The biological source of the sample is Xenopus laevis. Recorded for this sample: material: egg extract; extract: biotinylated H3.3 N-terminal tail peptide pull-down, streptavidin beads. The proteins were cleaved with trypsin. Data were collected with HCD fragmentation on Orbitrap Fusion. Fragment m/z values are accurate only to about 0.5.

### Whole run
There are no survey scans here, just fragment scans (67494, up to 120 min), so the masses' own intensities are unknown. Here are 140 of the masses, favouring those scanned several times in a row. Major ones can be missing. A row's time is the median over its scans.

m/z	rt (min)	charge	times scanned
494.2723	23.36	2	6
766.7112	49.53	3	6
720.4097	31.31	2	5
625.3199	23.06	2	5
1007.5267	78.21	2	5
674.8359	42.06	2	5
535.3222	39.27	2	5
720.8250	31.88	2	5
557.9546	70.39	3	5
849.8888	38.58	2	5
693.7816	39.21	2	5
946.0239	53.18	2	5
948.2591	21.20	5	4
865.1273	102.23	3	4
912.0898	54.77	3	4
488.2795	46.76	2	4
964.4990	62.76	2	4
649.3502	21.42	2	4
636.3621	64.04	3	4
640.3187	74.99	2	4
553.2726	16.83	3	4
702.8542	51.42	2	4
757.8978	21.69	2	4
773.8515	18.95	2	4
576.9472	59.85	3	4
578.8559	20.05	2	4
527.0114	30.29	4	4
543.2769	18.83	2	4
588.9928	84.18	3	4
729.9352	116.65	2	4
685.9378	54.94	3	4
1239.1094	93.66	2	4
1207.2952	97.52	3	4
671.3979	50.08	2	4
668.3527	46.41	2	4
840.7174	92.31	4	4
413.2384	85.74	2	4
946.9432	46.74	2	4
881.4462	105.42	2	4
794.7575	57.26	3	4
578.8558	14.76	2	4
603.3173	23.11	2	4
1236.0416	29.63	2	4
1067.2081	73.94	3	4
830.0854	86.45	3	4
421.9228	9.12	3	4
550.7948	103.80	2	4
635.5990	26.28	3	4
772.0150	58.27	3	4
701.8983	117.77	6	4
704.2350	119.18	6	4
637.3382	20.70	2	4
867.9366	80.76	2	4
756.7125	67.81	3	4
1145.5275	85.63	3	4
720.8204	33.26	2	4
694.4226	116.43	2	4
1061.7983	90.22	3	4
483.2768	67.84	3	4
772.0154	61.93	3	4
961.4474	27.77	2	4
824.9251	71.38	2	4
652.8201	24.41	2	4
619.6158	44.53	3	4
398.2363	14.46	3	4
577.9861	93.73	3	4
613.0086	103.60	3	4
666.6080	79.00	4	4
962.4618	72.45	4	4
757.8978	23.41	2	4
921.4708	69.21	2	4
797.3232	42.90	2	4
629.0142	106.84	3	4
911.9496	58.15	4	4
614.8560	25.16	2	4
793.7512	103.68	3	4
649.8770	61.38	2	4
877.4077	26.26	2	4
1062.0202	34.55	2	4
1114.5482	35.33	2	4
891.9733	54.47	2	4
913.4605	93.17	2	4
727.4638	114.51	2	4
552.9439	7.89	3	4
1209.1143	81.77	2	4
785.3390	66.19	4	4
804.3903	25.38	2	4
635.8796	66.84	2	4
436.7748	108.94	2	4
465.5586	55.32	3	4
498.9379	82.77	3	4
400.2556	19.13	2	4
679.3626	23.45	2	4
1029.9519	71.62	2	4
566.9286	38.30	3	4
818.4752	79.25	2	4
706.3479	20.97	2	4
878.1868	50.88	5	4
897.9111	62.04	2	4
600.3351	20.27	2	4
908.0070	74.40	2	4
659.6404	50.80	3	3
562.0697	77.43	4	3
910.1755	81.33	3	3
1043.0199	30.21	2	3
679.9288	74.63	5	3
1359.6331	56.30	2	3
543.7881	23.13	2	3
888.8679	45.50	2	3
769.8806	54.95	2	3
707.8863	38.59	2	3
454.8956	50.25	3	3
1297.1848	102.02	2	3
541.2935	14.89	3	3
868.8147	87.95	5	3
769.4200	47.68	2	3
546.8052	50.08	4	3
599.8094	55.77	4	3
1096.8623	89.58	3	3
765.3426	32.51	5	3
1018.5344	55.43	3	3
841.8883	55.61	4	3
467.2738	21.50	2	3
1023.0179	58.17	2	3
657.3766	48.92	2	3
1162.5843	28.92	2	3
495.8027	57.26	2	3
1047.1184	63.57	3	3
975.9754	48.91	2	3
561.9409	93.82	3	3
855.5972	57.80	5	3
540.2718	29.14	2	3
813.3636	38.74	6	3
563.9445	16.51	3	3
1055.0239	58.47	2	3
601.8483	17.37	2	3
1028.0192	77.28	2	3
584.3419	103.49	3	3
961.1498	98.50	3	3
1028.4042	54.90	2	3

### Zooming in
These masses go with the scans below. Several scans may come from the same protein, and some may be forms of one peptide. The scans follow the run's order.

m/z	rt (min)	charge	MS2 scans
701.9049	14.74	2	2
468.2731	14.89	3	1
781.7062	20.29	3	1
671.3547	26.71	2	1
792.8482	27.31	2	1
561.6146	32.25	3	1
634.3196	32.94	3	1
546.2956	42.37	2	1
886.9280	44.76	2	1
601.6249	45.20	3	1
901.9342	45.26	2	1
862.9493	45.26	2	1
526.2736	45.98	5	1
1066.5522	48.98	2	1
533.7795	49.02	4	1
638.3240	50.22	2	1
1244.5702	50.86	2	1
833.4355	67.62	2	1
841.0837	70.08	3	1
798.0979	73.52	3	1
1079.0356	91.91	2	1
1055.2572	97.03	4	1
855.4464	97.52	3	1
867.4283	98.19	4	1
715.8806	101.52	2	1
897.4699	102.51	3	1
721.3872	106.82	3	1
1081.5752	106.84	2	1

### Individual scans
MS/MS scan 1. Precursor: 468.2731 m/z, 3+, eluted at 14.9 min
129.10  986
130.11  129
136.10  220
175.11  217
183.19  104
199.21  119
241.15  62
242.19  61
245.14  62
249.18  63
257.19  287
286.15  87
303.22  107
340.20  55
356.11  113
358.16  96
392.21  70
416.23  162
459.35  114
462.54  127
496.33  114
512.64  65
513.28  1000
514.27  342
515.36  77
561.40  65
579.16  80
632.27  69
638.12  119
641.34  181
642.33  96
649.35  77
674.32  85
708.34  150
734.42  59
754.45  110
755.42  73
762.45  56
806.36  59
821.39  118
Explained peaks: 175.11: y1 +R; 303.22: y2 +Q; 416.23: y3 +I; 513.28: y4 +P; 257.19: y4^2+; 641.34: y5 +K; 754.45: y6 +I; 459.35: y7^2+ +Y; 638.12: y10^2+ +EDL; 649.35: b5; 762.45: b6 +I; 286.15: y2-NH3; 496.33: y4-NH3; 241.15: b2-NH3; 356.11: b3-NH3; 632.27: b5-NH3; 462.54: precursor-H2O^3+; 136.10: imm. Y; 514.27: y4 13C; 642.33: y5 13C
Matches:
1. KEDLYIKPIQR, weak
2. KEDLYLKPIQR, weak
From: Elongation factor 2 (eef2.1.L, Q7ZXP8)

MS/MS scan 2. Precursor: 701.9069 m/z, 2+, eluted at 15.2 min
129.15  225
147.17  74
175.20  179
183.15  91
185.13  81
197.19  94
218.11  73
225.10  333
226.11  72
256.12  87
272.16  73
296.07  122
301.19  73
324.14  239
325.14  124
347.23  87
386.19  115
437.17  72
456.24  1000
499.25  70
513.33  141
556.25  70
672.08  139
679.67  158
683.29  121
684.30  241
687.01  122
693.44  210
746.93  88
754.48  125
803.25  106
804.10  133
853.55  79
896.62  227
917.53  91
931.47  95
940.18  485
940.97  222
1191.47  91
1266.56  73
Explained peaks: 175.20: y1 +R; 513.33: y4 +PIQ; 754.48: y6 +IK; 917.53: y7 +Y
Matches:
1. KEDLYIKPIQR, weak
2. KEDLYLKPIQR, weak
From: Elongation factor 2 (eef2.1.L, Q7ZXP8)

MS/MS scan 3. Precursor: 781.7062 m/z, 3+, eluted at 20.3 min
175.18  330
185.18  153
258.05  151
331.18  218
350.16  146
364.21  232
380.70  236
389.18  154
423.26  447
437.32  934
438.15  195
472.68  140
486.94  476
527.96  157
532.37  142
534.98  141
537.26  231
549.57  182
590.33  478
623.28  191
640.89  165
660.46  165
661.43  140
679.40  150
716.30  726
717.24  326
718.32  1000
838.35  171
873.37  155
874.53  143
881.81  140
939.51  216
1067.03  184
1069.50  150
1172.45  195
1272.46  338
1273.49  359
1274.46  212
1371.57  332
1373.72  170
Explained peaks: 175.18: y1 +R; 437.32: y3 +VY; 623.28: y5 +GE; 838.35: y7 +NT; 939.51: y8 +T; 1272.46: y11 +TCE; 1371.57: y12 +V; 350.16: b3 +VLH; 679.40: b6 +EAE; 873.37: b8 +GH; 486.94: b9^2+ +V; 1172.45: b11 +VT; 532.37: b5-H2O; 718.32: b7-H2O; 185.18: a2; 438.15: y3 13C
Matches:
1. VLHEAEGHVVTCETNTGEVYR, very strong
From: a variant or close relative of Small nuclear ribonucleoprotein Sm D3 (snrpd3, P62323)

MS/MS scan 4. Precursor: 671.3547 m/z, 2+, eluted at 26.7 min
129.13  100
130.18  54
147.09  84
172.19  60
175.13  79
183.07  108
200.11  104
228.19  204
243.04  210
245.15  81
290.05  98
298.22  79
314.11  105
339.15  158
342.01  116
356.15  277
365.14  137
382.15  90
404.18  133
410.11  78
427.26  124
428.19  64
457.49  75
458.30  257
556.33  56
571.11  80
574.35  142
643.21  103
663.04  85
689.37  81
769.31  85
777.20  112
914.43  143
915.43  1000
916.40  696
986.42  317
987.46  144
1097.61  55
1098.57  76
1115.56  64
Explained peaks: 147.09: y1 +K; 404.18: y4 +SAV; 574.35: y6 +GI; 689.37: y7 +D; 915.43: y9 +PE; 458.30: y9^2+; 986.42: y10 +A; 228.19: b2 +LN; 356.15: b3 +Q; 427.26: b4 +A; 129.13: y1-H2O; 556.33: y6-H2O; 1097.61: y11-NH3; 339.15: b3-NH3; 410.11: b4-NH3; 200.11: a2; 916.40: y9 13C; 987.46: y10 13C
Matches:
1. LNQAPEDGISAVK, very strong
From: Mitotic checkpoint protein BUB3 (bub3, Q9YGY3)

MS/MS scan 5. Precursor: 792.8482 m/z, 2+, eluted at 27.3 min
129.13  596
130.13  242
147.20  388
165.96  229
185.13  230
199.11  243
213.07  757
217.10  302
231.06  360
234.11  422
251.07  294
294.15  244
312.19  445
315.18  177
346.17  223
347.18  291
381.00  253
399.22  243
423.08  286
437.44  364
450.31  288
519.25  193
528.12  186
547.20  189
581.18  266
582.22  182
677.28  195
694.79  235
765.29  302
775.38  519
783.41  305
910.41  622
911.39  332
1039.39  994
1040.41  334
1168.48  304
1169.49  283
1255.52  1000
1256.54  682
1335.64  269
Explained peaks: 147.20: y1 +K; 234.11: y2 +S; 347.18: y3 +L; 450.31: y4 +C; 581.18: y5 +M; 910.41: y8 +SNQ; 1039.39: y9 +E; 1168.48: y10 +E; 1255.52: y11 +S; 231.06: b2 +ET; 129.13: y1-H2O; 217.10: y2-NH3; 213.07: b2-H2O; 312.19: b3-H2O; 399.22: b4-H2O; 528.12: b5-H2O; 911.39: y8 13C; 1040.41: y9 13C; 1169.49: y10 13C; 1256.54: y11 13C
Matches:
1. ETVSEESNQMCLSK, very strong
From: a variant or close relative of Elongation factor 2 (eef2.1.L, Q7ZXP8)

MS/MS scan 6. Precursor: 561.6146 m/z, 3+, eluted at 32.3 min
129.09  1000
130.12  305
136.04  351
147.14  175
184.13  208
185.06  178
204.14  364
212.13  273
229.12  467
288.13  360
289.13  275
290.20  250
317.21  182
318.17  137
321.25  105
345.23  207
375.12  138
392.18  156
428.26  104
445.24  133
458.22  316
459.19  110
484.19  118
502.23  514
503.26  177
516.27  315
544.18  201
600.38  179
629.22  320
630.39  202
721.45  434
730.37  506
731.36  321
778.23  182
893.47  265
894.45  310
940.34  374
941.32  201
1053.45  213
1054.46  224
Explained peaks: 147.14: y1 +K; 204.14: y2 +G; 502.23: y5 +PSN; 721.45: y12^2+; 778.23: y13^2+ +L; 428.26: b3 +KLW; 600.38: b5 +GD; 129.09: y1-H2O; 484.19: y5-H2O; 136.04: imm. Y; 503.26: y5 13C
Matches:
1. KLWGDRYFDPSNGK, very strong
From: Elongation factor 2 (eef2.1.L, Q7ZXP8)

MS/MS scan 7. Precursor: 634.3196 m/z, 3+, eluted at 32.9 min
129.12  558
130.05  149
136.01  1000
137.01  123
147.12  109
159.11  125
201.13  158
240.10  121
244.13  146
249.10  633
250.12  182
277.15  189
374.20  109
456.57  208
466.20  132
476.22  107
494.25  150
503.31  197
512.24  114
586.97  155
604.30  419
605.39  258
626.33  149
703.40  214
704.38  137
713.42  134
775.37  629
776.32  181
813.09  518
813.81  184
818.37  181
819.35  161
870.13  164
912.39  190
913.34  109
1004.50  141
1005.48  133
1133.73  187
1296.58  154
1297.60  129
Explained peaks: 147.12: y1 +K; 374.20: y3 +AR; 503.31: y4 +E; 604.30: y5 +T; 703.40: y6 +V; 818.37: y7 +D; 1004.50: y8 +W; 1296.58: y10 +YE; 813.09: y13^2+ +AEK; 277.15: b2 +YL; 129.12: y1-H2O; 249.10: a2; 494.25: y8-NH3^2+ or y8-H2O^2+; 136.01: imm. Y; 159.11: imm. W
Matches:
1. YLAEKYEWDVTEARK, very strong
From: Elongation factor 2 (eef2.1.L, Q7ZXP8)

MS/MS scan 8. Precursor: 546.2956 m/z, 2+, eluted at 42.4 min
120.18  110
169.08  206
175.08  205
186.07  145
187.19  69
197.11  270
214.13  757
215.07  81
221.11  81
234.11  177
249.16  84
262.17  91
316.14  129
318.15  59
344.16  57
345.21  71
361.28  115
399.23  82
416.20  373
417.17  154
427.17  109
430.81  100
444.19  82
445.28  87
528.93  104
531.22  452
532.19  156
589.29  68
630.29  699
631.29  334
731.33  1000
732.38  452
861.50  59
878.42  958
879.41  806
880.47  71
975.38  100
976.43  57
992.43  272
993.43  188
Explained peaks: 175.08: y1 +R; 416.20: y3 +QI; 531.22: y4 +D; 630.29: y5 +V; 316.14: y5^2+; 731.33: y6 +T; 878.42: y7 +F; 992.43: y8 +N; 214.13: b2 +VN; 361.28: b3 +F; 399.23: y3-NH3; 861.50: y7-NH3; 430.81: y7-H2O^2+; 975.38: y8-NH3; 197.11: b2-NH3; 344.16: b3-NH3; 444.19: b4-H2O; 186.07: a2; 120.18: imm. F; 532.19: y4 13C; 631.29: y5 13C; 732.38: y6 13C; 976.43: y8-NH3 13C; 993.43: y8 13C
Matches:
1. VNFTVDQIR, very strong
From: Elongation factor 2 (eef2.1.L, Q7ZXP8)

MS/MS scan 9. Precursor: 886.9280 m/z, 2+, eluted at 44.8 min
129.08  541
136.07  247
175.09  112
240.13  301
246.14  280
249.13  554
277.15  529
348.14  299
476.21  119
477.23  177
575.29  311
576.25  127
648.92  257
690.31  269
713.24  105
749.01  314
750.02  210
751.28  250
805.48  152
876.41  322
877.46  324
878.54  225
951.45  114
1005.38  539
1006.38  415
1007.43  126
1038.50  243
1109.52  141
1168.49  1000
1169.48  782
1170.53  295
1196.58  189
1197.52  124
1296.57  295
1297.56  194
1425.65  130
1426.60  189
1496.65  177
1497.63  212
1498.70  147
Against scan 7, the neutral mass is about 128.10 Da lighter. The peaks in common include that scan's b2. Moved by the same mass: that scan's y3 to 246.14 (y2 here), y5 to 476.21 (y4 here), y6 to 575.29 (y5 here), y7 to 690.31 (y6 here), y8 to 876.41 (y7 here).
Explained peaks: 175.09: y1 +R; 246.14: y2 +A; 476.21: y4 +TE; 575.29: y5 +V; 690.31: y6 +D; 876.41: y7 +W; 1005.38: y8 +E; 1168.49: y9 +Y; 1296.57: y10 +K; 648.92: y10^2+; 1425.65: y11 +E; 713.24: y11^2+; 1496.65: y12 +A; 749.01: y12^2+; 805.48: y13^2+ +L; 277.15: b2 +YL; 348.14: b3 +A; 477.23: b4 +E; 751.28: b6-NH3; 249.13: a2; 877.46: precursor-H2O^2+; 576.25: y5 13C; 1006.38: y8 13C; 1169.48: y9 13C
Matches:
1. YLAEKYEWDVTEAR, very strong
From: Elongation factor 2 (eef2.1.L, Q7ZXP8)

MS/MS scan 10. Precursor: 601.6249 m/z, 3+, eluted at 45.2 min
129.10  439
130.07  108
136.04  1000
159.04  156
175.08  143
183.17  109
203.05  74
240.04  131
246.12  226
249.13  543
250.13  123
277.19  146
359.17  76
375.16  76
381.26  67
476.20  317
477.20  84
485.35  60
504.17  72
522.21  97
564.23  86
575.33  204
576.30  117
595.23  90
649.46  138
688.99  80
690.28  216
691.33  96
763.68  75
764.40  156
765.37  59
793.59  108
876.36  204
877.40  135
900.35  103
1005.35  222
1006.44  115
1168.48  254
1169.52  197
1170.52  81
Explained peaks: 175.08: y1 +R; 246.12: y2 +A; 375.16: y3 +E; 476.20: y4 +T; 575.33: y5 +V; 690.28: y6 +D; 876.36: y7 +W; 1005.35: y8 +E; 1168.48: y9 +Y; 763.68: y12^2+ +TEK; 277.19: b2 +YL; 249.13: a2; 136.04: imm. Y; 159.04: imm. W; 477.20: y4 13C; 691.33: y6 13C; 877.40: y7 13C; 1006.44: y8 13C; 1169.52: y9 13C
Matches:
1. YLTEKYEWDVTEAR, very strong
From: a variant or close relative of Elongation factor 2 (eef2.1.L, Q7ZXP8)

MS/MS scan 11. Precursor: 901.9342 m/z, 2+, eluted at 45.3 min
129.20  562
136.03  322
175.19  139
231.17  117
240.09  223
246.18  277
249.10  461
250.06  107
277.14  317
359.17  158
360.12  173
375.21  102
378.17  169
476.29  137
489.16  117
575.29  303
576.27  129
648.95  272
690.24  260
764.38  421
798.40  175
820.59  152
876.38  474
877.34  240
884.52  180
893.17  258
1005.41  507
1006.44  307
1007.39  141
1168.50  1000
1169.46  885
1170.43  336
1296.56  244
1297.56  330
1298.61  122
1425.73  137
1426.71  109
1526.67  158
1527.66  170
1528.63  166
The same neutral mass as scan 10, in a different charge state and at about the same time. Shared peaks include scan 10's y2, y3, y4, y5, y6, y7, y8 and y9.
Explained peaks: 175.19: y1 +R; 246.18: y2 +A; 375.21: y3 +E; 476.29: y4 +T; 575.29: y5 +V; 690.24: y6 +D; 876.38: y7 +W; 1005.41: y8 +E; 1168.50: y9 +Y; 1296.56: y10 +K; 648.95: y10^2+; 1425.73: y11 +E; 1526.67: y12 +T; 820.59: y13^2+ +L; 277.14: b2 +YL; 378.17: b3 +T; 798.40: b6 +EKY; 360.12: b3-H2O; 489.16: b4-H2O; 249.10: a2; 893.17: precursor-H2O^2+; 576.27: y5 13C; 877.34: y7 13C; 1006.44: y8 13C; 1169.46: y9 13C; 1426.71: y11 13C; 1527.66: y12 13C
Matches:
1. YLTEKYEWDVTEAR, very strong
From: a variant or close relative of Elongation factor 2 (eef2.1.L, Q7ZXP8)

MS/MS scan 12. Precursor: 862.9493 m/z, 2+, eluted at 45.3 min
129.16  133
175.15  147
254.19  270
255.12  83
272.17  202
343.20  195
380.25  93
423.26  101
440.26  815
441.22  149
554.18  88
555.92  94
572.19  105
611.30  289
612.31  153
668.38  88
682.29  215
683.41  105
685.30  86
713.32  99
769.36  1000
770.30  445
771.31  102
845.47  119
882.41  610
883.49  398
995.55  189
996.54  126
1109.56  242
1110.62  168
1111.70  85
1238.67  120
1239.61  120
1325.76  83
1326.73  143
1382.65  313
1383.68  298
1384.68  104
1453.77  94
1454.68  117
Explained peaks: 175.15: y1 +R; 440.26: y4 +PPA; 554.18: y5 +N; 611.30: y6 +G; 682.29: y7 +A; 769.36: y8 +S; 882.41: y9 +I; 995.55: y10 +L; 1109.56: y11 +N; 1238.67: y12 +E; 1325.76: y13 +S; 1382.65: y14 +G; 1453.77: y15 +A; 272.17: b3 +ASL; 423.26: y4-NH3; 254.19: b3-H2O; 713.32: b8-NH3; 343.20: y3 or b4; 441.22: y4 13C; 612.31: y6 13C; 683.41: y7 13C; 770.30: y8 13C; 883.49: y9 13C; 996.54: y10 13C; 1110.62: y11 13C; 1383.68: y14 13C
Matches:
1. ASLAGSENLISAGNPPAR, very strong
From: ADP-ribosylation factor GTPase-activating protein 3 (XELAEV_18019735mg, A0A974HQB7)

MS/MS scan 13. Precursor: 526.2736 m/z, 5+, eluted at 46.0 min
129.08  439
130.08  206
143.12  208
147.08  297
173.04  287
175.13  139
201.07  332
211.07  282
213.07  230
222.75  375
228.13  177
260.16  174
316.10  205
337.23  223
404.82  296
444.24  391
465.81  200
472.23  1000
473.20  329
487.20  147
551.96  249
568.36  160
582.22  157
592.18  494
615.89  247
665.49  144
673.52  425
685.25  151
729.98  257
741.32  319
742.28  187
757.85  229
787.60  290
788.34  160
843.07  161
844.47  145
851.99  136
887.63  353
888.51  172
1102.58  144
Explained peaks: 147.08: y1 +K; 260.16: y2 +L; 337.23: y5^2+ +RQE; 465.81: y8^2+ +VSA; 1102.58: y10 +GD; 551.96: y10^2+; 615.89: y11^2+ +K; 729.98: y13^2+ +ID; 487.20: y13^3+; 787.60: y14^2+ +D; 851.99: y15^2+ +E; 568.36: y15^3+; 887.63: y16^2+ +A; 592.18: y16^3+; 228.13: b2 +AR; 472.23: b4 +PF; 741.32: b7 +PDG; 129.08: y1-H2O; 843.07: y15-H2O^2+; 211.07: b2-NH3; 673.52: y12^2+ or y5; 473.20: b4 13C; 742.28: b7 13C
Matches:
1. ARPFPDGLAEDIDKGDVSARQELK, very strong
From: Elongation factor 2 (eef2.1.L, Q7ZXP8)

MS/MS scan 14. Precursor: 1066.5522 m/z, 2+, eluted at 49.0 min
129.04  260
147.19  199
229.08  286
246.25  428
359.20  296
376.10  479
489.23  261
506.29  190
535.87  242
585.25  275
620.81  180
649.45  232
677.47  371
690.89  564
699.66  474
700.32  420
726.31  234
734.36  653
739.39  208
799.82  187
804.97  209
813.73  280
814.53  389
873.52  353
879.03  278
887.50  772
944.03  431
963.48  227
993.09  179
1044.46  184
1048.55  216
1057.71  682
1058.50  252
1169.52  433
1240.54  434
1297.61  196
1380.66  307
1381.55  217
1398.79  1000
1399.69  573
Explained peaks: 147.19: y1 +K; 246.25: y2 +V; 359.20: y3 +I; 506.29: y4 +F; 734.36: y6 +PM; 963.48: y9 +AGT; 726.31: b6; 535.87: b9^2+ +ESQ; 1169.52: b10 +V; 585.25: b10^2+; 1240.54: b11 +A; 620.81: b11^2+; 1297.61: b12 +G; 649.45: b12^2+; 700.32: b13^2+ +T; 887.50: b16^2+ +PMF; 944.03: b17^2+ +I; 229.08: y2-NH3; 489.23: y4-NH3; 1044.46: y10-H2O; 1380.66: b13-H2O; 804.97: b15-H2O^2+; 129.04: a1 or y1-H2O; 1057.71: precursor-H2O^2+; 1381.55: b13-H2O 13C
Matches:
1. RGHVFEESQVAGTPMFIVK, very strong
From: a variant or close relative of Elongation factor 2 (eef2.1.L, Q7ZXP8)

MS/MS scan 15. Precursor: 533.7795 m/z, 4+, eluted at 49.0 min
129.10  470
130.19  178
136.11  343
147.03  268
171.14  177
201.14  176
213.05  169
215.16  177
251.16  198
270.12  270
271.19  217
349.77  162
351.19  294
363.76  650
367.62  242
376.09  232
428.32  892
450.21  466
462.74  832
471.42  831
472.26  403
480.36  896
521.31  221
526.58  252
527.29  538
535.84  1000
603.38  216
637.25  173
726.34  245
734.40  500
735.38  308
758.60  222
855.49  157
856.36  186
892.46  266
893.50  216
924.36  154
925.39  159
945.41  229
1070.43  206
The same neutral mass as scan 14, at another charge and at about the same time. The peaks in common include scan 14's b6, b9^2+, y1 and y6.
Explained peaks: 147.03: y1 +K; 637.25: y5; 734.40: y6 +P; 367.62: y6^2+; 892.46: y8 +GT; 351.19: b3 +RGH; 450.21: b4 +V; 726.34: b6 +FE; 363.76: b6^2+; 855.49: b7 +E; 428.32: b7^2+; 1070.43: b9 +SQ; 535.84: b9^2+; 924.36: b8-H2O; 925.39: b8-NH3; 129.10: a1 or y1-H2O; 735.38: y6 13C
Matches:
1. RGHVFEESQVAGTPMFIVK, very strong
From: a variant or close relative of Elongation factor 2 (eef2.1.L, Q7ZXP8)

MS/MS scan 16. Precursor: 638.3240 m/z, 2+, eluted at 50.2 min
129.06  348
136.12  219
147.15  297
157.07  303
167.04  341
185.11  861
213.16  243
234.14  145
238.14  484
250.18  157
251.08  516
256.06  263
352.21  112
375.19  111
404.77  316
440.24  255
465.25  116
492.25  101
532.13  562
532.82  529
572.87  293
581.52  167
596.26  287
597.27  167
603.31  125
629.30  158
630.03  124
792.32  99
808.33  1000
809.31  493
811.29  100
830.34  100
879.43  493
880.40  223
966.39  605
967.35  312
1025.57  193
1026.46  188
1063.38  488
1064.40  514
Explained peaks: 147.15: y1 +K; 465.25: y4 +GNF; 596.26: y5 +M; 808.33: y7 +PD; 404.77: y7^2+; 879.43: y8 +A; 966.39: y9 +S; 1063.38: y10 +P; 532.13: y10^2+; 213.16: b2 +VL; 811.29: b8; 129.06: y1-H2O; 185.11: a2; 440.24: a5 or y8^2+; 629.30: precursor-H2O^2+; 809.31: y7 13C; 880.40: y8 13C; 967.35: y9 13C
Matches:
1. VLPSAPDMGNFK, very strong
From: ADP-ribosylation factor GTPase-activating protein 3 (XELAEV_18019735mg, A0A974HQB7)

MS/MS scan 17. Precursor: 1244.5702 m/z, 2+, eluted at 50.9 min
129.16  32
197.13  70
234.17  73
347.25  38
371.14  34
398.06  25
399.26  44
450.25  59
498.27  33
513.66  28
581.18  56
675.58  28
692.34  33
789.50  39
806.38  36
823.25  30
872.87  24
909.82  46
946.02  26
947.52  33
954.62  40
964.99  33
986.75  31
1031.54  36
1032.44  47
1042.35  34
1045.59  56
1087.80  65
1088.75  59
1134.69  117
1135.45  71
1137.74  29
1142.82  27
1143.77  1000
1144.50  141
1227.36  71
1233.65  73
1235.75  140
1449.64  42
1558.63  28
Against scan 5, the neutral mass is about 903.44 Da heavier. Recurring here: that scan's y2, y3, y4 and y5.
Explained peaks: 234.17: y2 +SK; 347.25: y3 +L; 450.25: y4 +C; 581.18: y5 +M; 1045.59: y18^2+; 1143.77: y20^2+ +PV; 399.26: b4; 498.27: b5 +V; 1233.65: b11; 1449.64: b13 +SE; 129.16: y1-H2O; 692.34: y6-NH3; 806.38: y7-NH3; 371.14: a4; 1134.69: b10 or y20-H2O^2+; 1235.75: precursor-H2O^2+
Matches:
1. SDPVVSYRETVSEESNQMCLSK, very strong
From: a variant or close relative of Elongation factor 2 (eef2.1.L, Q7ZXP8)

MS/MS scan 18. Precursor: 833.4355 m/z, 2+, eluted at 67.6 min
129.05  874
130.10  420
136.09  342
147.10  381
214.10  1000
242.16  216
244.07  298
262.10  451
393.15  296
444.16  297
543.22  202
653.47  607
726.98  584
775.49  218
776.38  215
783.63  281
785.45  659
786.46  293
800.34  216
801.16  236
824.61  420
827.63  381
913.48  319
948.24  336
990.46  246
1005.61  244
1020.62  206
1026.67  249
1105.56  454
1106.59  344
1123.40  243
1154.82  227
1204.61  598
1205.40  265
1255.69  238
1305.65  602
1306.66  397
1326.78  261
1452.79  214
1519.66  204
Compared with scan 8, this peptide measures about 574.28 Da heavier. The peaks in common include that scan's b2. Moved by the same mass: scan 8's y3 to 990.46 (y8 here), y4 to 1105.56 (y9 here), y5 to 1204.61 (y10 here), y6 to 1305.65 (y11 here), y7 to 1452.79 (y12 here).
Explained peaks: 147.10: y1 +K; 262.10: y2 +D; 393.15: y3 +M; 990.46: y8; 1105.56: y9 +D; 1204.61: y10 +V; 1305.65: y11 +T; 653.47: y11^2+; 1452.79: y12 +F; 726.98: y12^2+; 214.10: b2 +VN; 1519.66: b13; 129.05: y1-H2O; 244.07: y2-H2O; 444.16: b4-H2O; 543.22: b5-H2O; 1255.69: b11-H2O; 824.61: precursor-H2O^2+; 1106.59: y9 13C; 1306.66: y11 13C
Matches:
1. VNFTVDQIRSIMDK, very strong
From: Elongation factor 2 (eef2.1.L, Q7ZXP8)

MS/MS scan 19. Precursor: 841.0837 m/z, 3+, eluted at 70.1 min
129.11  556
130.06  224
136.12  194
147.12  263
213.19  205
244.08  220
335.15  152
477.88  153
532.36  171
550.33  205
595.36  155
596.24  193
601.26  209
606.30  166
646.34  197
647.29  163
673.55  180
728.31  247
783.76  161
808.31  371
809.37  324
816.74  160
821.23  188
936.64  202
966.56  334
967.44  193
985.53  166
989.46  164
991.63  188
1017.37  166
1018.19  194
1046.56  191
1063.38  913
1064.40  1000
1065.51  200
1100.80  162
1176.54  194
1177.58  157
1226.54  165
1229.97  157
Compared with scan 16, the neutral mass is about 1245.60 Da heavier. Recurring here: scan 16's y1, y5, y7, y9, y10 and y10^2+.
Explained peaks: 147.12: y1 +K; 596.24: y5; 808.31: y7 +PD; 966.56: y9 +SA; 1063.38: y10 +P; 532.36: y10^2+; 1176.54: y11 +L; 1017.37: b9; 673.55: b12^2+ +TQV; 129.11: y1-H2O; 989.46: a9; 136.12: imm. Y; 967.44: y9 13C; 1177.58: y11 13C
Matches:
1. KEPTGNYNLTQVLPSAPDMGNFK, strong
From: a variant or close relative of ADP-ribosylation factor GTPase-activating protein 3 (XELAEV_18019735mg, A0A974HQB7)

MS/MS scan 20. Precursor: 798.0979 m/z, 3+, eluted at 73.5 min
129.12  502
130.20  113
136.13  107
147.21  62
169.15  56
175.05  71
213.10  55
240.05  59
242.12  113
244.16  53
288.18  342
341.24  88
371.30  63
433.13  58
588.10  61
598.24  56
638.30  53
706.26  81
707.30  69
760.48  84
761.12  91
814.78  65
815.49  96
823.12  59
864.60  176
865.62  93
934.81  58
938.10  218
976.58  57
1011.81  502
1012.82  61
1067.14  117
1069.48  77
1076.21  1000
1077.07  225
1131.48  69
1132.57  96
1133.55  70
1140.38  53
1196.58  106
Explained peaks: 175.05: y1 +R; 288.18: y2 +I; 814.78: y14^2+; 864.60: y15^2+ +V; 938.10: y16^2+ +F; 1011.81: y17^2+ +F; 1076.21: y18^2+ +E; 1140.38: y19^2+ +K; 760.48: y19^3+; 242.12: b2 +IK; 371.30: b3 +E; 598.24: y5-H2O; 1067.14: y18-H2O^2+
Matches:
1. IKEFFVFRPGNLEQAVNDIR, very strong
From: LOC495164 protein (tprg1l.L, Q5XGQ8)

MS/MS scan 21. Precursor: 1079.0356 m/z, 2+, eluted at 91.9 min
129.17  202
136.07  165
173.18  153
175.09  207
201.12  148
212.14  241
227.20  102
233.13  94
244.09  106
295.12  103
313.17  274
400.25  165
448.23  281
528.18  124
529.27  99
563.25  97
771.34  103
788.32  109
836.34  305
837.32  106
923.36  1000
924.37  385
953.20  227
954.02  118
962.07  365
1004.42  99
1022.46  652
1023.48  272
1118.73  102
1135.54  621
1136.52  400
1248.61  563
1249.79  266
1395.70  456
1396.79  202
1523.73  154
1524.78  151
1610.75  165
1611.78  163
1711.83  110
Explained peaks: 175.09: y1 +R; 448.23: y4 +SSV; 563.25: y5 +D; 836.34: y7 +SW; 923.36: y8 +S; 1022.46: y9 +V; 1135.54: y10 +L; 1248.61: y11 +L; 1395.70: y12 +F; 1523.73: y13 +Q; 1610.75: y14 +S; 1711.83: y15 +T; 962.07: y17^2+ +PN; 1004.42: b9-H2O or y9-H2O; 837.32: y7 13C; 924.37: y8 13C; 1023.48: y9 13C; 1136.52: y10 13C; 1249.79: y11 13C; 1396.79: y12 13C; 1524.78: y13 13C; 1611.78: y14 13C
Matches:
1. FSPNTSQFLLVSSWDSSVR, very strong
From: Mitotic checkpoint protein BUB3 (bub3, Q9YGY3)

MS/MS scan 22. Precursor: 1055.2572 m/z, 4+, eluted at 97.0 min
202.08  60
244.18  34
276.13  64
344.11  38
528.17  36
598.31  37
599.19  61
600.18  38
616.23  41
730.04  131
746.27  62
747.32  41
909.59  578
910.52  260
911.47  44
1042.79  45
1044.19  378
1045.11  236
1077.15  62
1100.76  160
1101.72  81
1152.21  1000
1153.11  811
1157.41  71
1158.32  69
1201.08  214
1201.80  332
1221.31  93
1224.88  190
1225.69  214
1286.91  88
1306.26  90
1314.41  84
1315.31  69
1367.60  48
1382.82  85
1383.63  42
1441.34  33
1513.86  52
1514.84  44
Explained peaks: 276.13: y2 +TR; 730.04: y13^2+; 909.59: y16^2+ +PFD; 1044.19: y19^2+ +PGD; 1100.76: y20^2+ +L; 1157.41: y21^2+ +I; 1221.31: y22^2+ +Q; 1314.41: y23^2+ +W; 1382.82: y24^2+ +H; 1513.86: y26^2+ +FD; 1042.79: y27^3+ +V; 1077.15: y28^3+ +C; 1152.21: y30^3+ +PQ; 1201.08: y31^3+ +F; 1224.88: y32^3+ +A; 202.08: b2 +SN; 616.23: b7; 1225.69: y11-H2O; 528.17: b6-NH3; 598.31: b7-H2O; 599.19: b7-NH3; 746.27: b8-NH3
Matches:
1. SNTGGQAFPQCVFDHWQILPGDPFDNTTRPSQVVAETR isolated at M+2, strong
From: Elongation factor 2 (eef2.1.L, Q7ZXP8)

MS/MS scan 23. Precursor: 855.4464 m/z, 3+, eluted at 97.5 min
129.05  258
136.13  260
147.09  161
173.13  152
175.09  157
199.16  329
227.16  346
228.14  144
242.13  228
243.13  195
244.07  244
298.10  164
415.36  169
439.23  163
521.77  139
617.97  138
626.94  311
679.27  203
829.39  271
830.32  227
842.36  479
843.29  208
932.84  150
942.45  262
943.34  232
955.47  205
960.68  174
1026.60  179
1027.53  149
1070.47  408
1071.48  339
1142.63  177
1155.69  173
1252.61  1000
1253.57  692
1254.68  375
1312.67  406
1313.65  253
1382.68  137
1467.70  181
Explained peaks: 175.09: y1 +R; 679.27: y5; 842.36: y6 +Y; 955.47: y7 +L; 1026.60: y8 +A; 1155.69: y9 +E; 1252.61: y10 +P; 626.94: y10^2+; 932.84: y15^2+; 829.39: b7; 415.36: b7^2+; 942.45: b8 +L; 1070.47: b9 +Q; 1312.67: b11 +LE; 617.97: y10-H2O^2+; 136.13: imm. Y; 843.29: y6 13C; 1027.53: y8 13C; 1071.48: b9 13C; 1253.57: y10 13C; 1313.65: b11 13C
Matches:
1. MDRALLELQLEPEALYQTFQR, very strong
From: Elongation factor 2 (eef2.1.L, Q7ZXP8)

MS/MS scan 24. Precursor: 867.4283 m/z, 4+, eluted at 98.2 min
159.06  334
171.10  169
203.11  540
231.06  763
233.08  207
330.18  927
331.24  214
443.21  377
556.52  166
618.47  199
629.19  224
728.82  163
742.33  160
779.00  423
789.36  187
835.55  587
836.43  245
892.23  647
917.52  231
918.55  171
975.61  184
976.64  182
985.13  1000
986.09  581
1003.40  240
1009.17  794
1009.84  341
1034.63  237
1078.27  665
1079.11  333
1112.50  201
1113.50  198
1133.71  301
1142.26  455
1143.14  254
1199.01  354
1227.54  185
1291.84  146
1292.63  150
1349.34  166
Explained peaks: 789.36: y6; 975.61: y7 +W; 1112.50: y8 +H; 1227.54: y9 +D; 728.82: y11^2+ +EV; 779.00: y12^2+ +T; 835.55: y13^2+ +L; 892.23: y14^2+ +L; 985.13: y15^2+ +W; 1034.63: y16^2+ +V; 1078.27: y17^2+ +S; 1142.26: y18^2+ +Q; 1199.01: y19^2+ +I; 1291.84: y21^2+ +GE; 1349.34: y22^2+ +D; 1009.17: y25^3+ +PTE; 231.06: b2 +MV; 330.18: b3 +V; 443.21: b4 +L; 203.11: a2; 742.33: a7; 159.06: imm. W
Matches:
1. MVVLPTEDGEIQSVWLLTEVDHWNNEKER, very strong
From: LOC495164 protein (tprg1l.L, Q5XGQ8)

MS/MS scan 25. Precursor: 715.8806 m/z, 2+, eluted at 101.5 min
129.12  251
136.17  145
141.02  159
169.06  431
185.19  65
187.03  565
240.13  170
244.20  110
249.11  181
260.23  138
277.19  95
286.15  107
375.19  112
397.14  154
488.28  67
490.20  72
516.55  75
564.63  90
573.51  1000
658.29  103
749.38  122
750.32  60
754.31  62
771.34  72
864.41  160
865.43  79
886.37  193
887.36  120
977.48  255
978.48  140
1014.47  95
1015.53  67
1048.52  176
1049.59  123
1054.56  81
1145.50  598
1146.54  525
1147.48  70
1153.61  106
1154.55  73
Explained peaks: 260.23: y2 +KL; 375.19: y3 +D; 488.28: y4 +L; 749.38: y6 +NF; 864.41: y7 +D; 977.48: y8 +L; 1048.52: y9 +A; 1145.50: y10 +P; 573.51: y10^2+; 187.03: b2 +EG; 286.15: b3 +V; 169.06: b2-H2O; 1153.61: b11-H2O; 750.32: y6 13C; 865.43: y7 13C; 978.48: y8 13C; 1049.59: y9 13C; 1146.54: y10 13C
Matches:
1. EGVPALDNFLDKL, very strong
From: a variant or close relative of Elongation factor 2 (eef2.1.L, Q7ZXP8)

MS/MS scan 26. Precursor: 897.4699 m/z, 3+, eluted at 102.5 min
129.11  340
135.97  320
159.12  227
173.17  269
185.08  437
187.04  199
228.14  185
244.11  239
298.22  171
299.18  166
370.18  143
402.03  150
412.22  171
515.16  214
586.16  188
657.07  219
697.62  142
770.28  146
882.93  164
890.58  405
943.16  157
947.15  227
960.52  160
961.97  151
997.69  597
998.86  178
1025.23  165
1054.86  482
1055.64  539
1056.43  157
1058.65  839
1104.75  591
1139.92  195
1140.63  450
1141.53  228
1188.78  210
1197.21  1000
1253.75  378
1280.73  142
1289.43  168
Explained peaks: 890.58: y15^2+; 947.15: y16^2+ +I; 997.69: y17^2+ +T; 1054.86: y18^2+ +D; 1104.75: y19^2+ +V; 1139.92: y20^2+ +A; 1197.21: y21^2+ +N; 1253.75: y22^2+ +L; 1289.43: y23^2+ +A; 185.08: b2 +IA; 298.22: b3 +L; 412.22: b4 +N; 697.62: y11^2+ or b7
Matches:
1. IALNAVDTISIGEFEFPPMSLNRR, strong
From: LOC495164 protein (tprg1l.L, Q5XGQ8)

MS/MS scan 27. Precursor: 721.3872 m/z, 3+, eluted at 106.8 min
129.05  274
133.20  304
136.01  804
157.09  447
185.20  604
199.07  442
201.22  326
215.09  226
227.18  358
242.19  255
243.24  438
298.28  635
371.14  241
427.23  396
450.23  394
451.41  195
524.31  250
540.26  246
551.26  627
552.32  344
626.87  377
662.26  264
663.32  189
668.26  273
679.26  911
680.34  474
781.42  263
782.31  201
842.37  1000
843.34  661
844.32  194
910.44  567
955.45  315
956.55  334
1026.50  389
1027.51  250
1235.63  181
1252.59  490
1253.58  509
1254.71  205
Against scan 23, the neutral mass is about 402.18 Da lighter. Recurring here: scan 23's y5, y6, y7, y8, y10 and y10^2+. Shifted by that mass: that scan's b7 to 427.23 (b4 here), b8 to 540.26 (b5 here), b9 to 668.26 (b6 here), b11 to 910.44 (b8 here).
Explained peaks: 450.23: y3 +FQR; 551.26: y4 +T; 679.26: y5 +Q; 842.37: y6 +Y; 955.45: y7 +L; 1026.50: y8 +A; 1252.59: y10 +PE; 626.87: y10^2+; 185.20: b2 +AL; 298.28: b3 +L; 427.23: b4 +E; 540.26: b5 +L; 668.26: b6 +Q; 781.42: b7 +L; 910.44: b8 +E; 662.26: y5-NH3; 1235.63: y10-NH3; 157.09: a2 or y1-H2O; 136.01: imm. Y; 680.34: y5 13C; 843.34: y6 13C; 1027.51: y8 13C
Matches:
1. ALLELQLEPEALYQTFQR, very strong
From: Elongation factor 2 (eef2.1.L, Q7ZXP8)

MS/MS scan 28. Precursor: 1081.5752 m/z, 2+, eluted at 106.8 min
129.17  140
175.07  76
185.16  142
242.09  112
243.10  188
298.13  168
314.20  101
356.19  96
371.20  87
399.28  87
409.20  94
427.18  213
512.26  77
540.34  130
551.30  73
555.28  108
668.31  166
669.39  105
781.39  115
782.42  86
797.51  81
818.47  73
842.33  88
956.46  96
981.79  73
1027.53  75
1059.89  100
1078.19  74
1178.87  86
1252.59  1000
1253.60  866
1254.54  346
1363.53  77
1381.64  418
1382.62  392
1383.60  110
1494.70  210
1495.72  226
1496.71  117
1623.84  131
The same neutral mass as scan 27, at another charge and at about the same time. The peaks in common include that scan's b3, b4, b5, b6, b7, y4, y6 and y10.
Explained peaks: 175.07: y1 +R; 551.30: y4 +TFQ; 842.33: y6 +YQ; 1252.59: y10; 1381.64: y11 +E; 1494.70: y12 +L; 185.16: b2 +AL; 298.13: b3 +L; 427.18: b4 +E; 540.34: b5 +L; 668.31: b6 +Q; 781.39: b7 +L; 1363.53: y11-H2O; 409.20: b4-H2O; 399.28: a4; 512.26: a5; 1253.60: y10 13C; 1382.62: y11 13C; 1495.72: y12 13C
Matches:
1. ALLELQLEPEALYQTFQR, very strong
From: Elongation factor 2 (eef2.1.L, Q7ZXP8)

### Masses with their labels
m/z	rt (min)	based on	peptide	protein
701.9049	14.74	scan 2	KEDLYIKPIQR (I or L uncertain)	eef2.1.L
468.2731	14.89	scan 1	KEDLYIKPIQR (I or L uncertain)	eef2.1.L
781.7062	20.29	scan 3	VLHEAEGHVVTCETNTGEVYR	a variant or close relative of snrpd3
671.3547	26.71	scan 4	LNQAPEDGISAVK	bub3
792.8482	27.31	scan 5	ETVSEESNQMCLSK	a variant or close relative of eef2.1.L
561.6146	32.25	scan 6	KLWGDRYFDPSNGK	eef2.1.L
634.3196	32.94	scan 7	YLAEKYEWDVTEARK	eef2.1.L
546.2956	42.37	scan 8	VNFTVDQIR	eef2.1.L
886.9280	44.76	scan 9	YLAEKYEWDVTEAR	eef2.1.L
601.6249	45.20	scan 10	YLTEKYEWDVTEAR	a variant or close relative of eef2.1.L
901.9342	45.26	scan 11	YLTEKYEWDVTEAR	a variant or close relative of eef2.1.L
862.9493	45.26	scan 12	ASLAGSENLISAGNPPAR	ADP-ribosylation factor GTPase-activating protein 3 (A0A974HQB7)
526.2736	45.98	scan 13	ARPFPDGLAEDIDKGDVSARQELK	eef2.1.L
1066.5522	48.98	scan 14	RGHVFEESQVAGTPMFIVK	a variant or close relative of eef2.1.L
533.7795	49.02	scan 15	RGHVFEESQVAGTPMFIVK	a variant or close relative of eef2.1.L
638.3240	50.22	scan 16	VLPSAPDMGNFK	ADP-ribosylation factor GTPase-activating protein 3 (A0A974HQB7)
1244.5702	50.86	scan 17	SDPVVSYRETVSEESNQMCLSK	a variant or close relative of eef2.1.L
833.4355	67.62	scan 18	VNFTVDQIRSIMDK	eef2.1.L
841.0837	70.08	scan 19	KEPTGNYNLTQVLPSAPDMGNFK	a variant or close relative of ADP-ribosylation factor GTPase-activating protein 3 (A0A974HQB7)
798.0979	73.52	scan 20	IKEFFVFRPGNLEQAVNDIR	tprg1l.L
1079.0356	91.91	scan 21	FSPNTSQFLLVSSWDSSVR	bub3
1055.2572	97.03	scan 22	SNTGGQAFPQCVFDHWQILPGDPFDNTTRPSQVVAETR isolated at M+2	eef2.1.L
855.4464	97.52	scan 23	MDRALLELQLEPEALYQTFQR	eef2.1.L
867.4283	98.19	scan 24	MVVLPTEDGEIQSVWLLTEVDHWNNEKER	tprg1l.L
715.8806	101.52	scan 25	EGVPALDNFLDKL	a variant or close relative of eef2.1.L
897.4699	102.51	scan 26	IALNAVDTISIGEFEFPPMSLNRR	tprg1l.L
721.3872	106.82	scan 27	ALLELQLEPEALYQTFQR	eef2.1.L
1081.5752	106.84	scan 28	ALLELQLEPEALYQTFQR	eef2.1.L

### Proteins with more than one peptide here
- Scans 1, 2, 5, 6, 7, 8, 9, 10, 11, 13, 14, 15, 17, 18, 22, 23, 25, 27 and 28: 15 peptides of Elongation factor 2 (eef2.1.L, Q7ZXP8) or of its close relatives.
- Scans 4 and 21: 2 peptides of Mitotic checkpoint protein BUB3 (bub3, Q9YGY3). These scans cover residues 15-46 of its 330 residues.
- Scans 12, 16 and 19: 3 peptides of ADP-ribosylation factor GTPase-activating protein 3 (XELAEV_18019735mg, A0A974HQB7) or of its close relatives.
- Scans 20, 24 and 26: 3 peptides of LOC495164 protein (tprg1l.L, Q5XGQ8). These scans cover residues 60-108 and 135-158 of its 271 residues.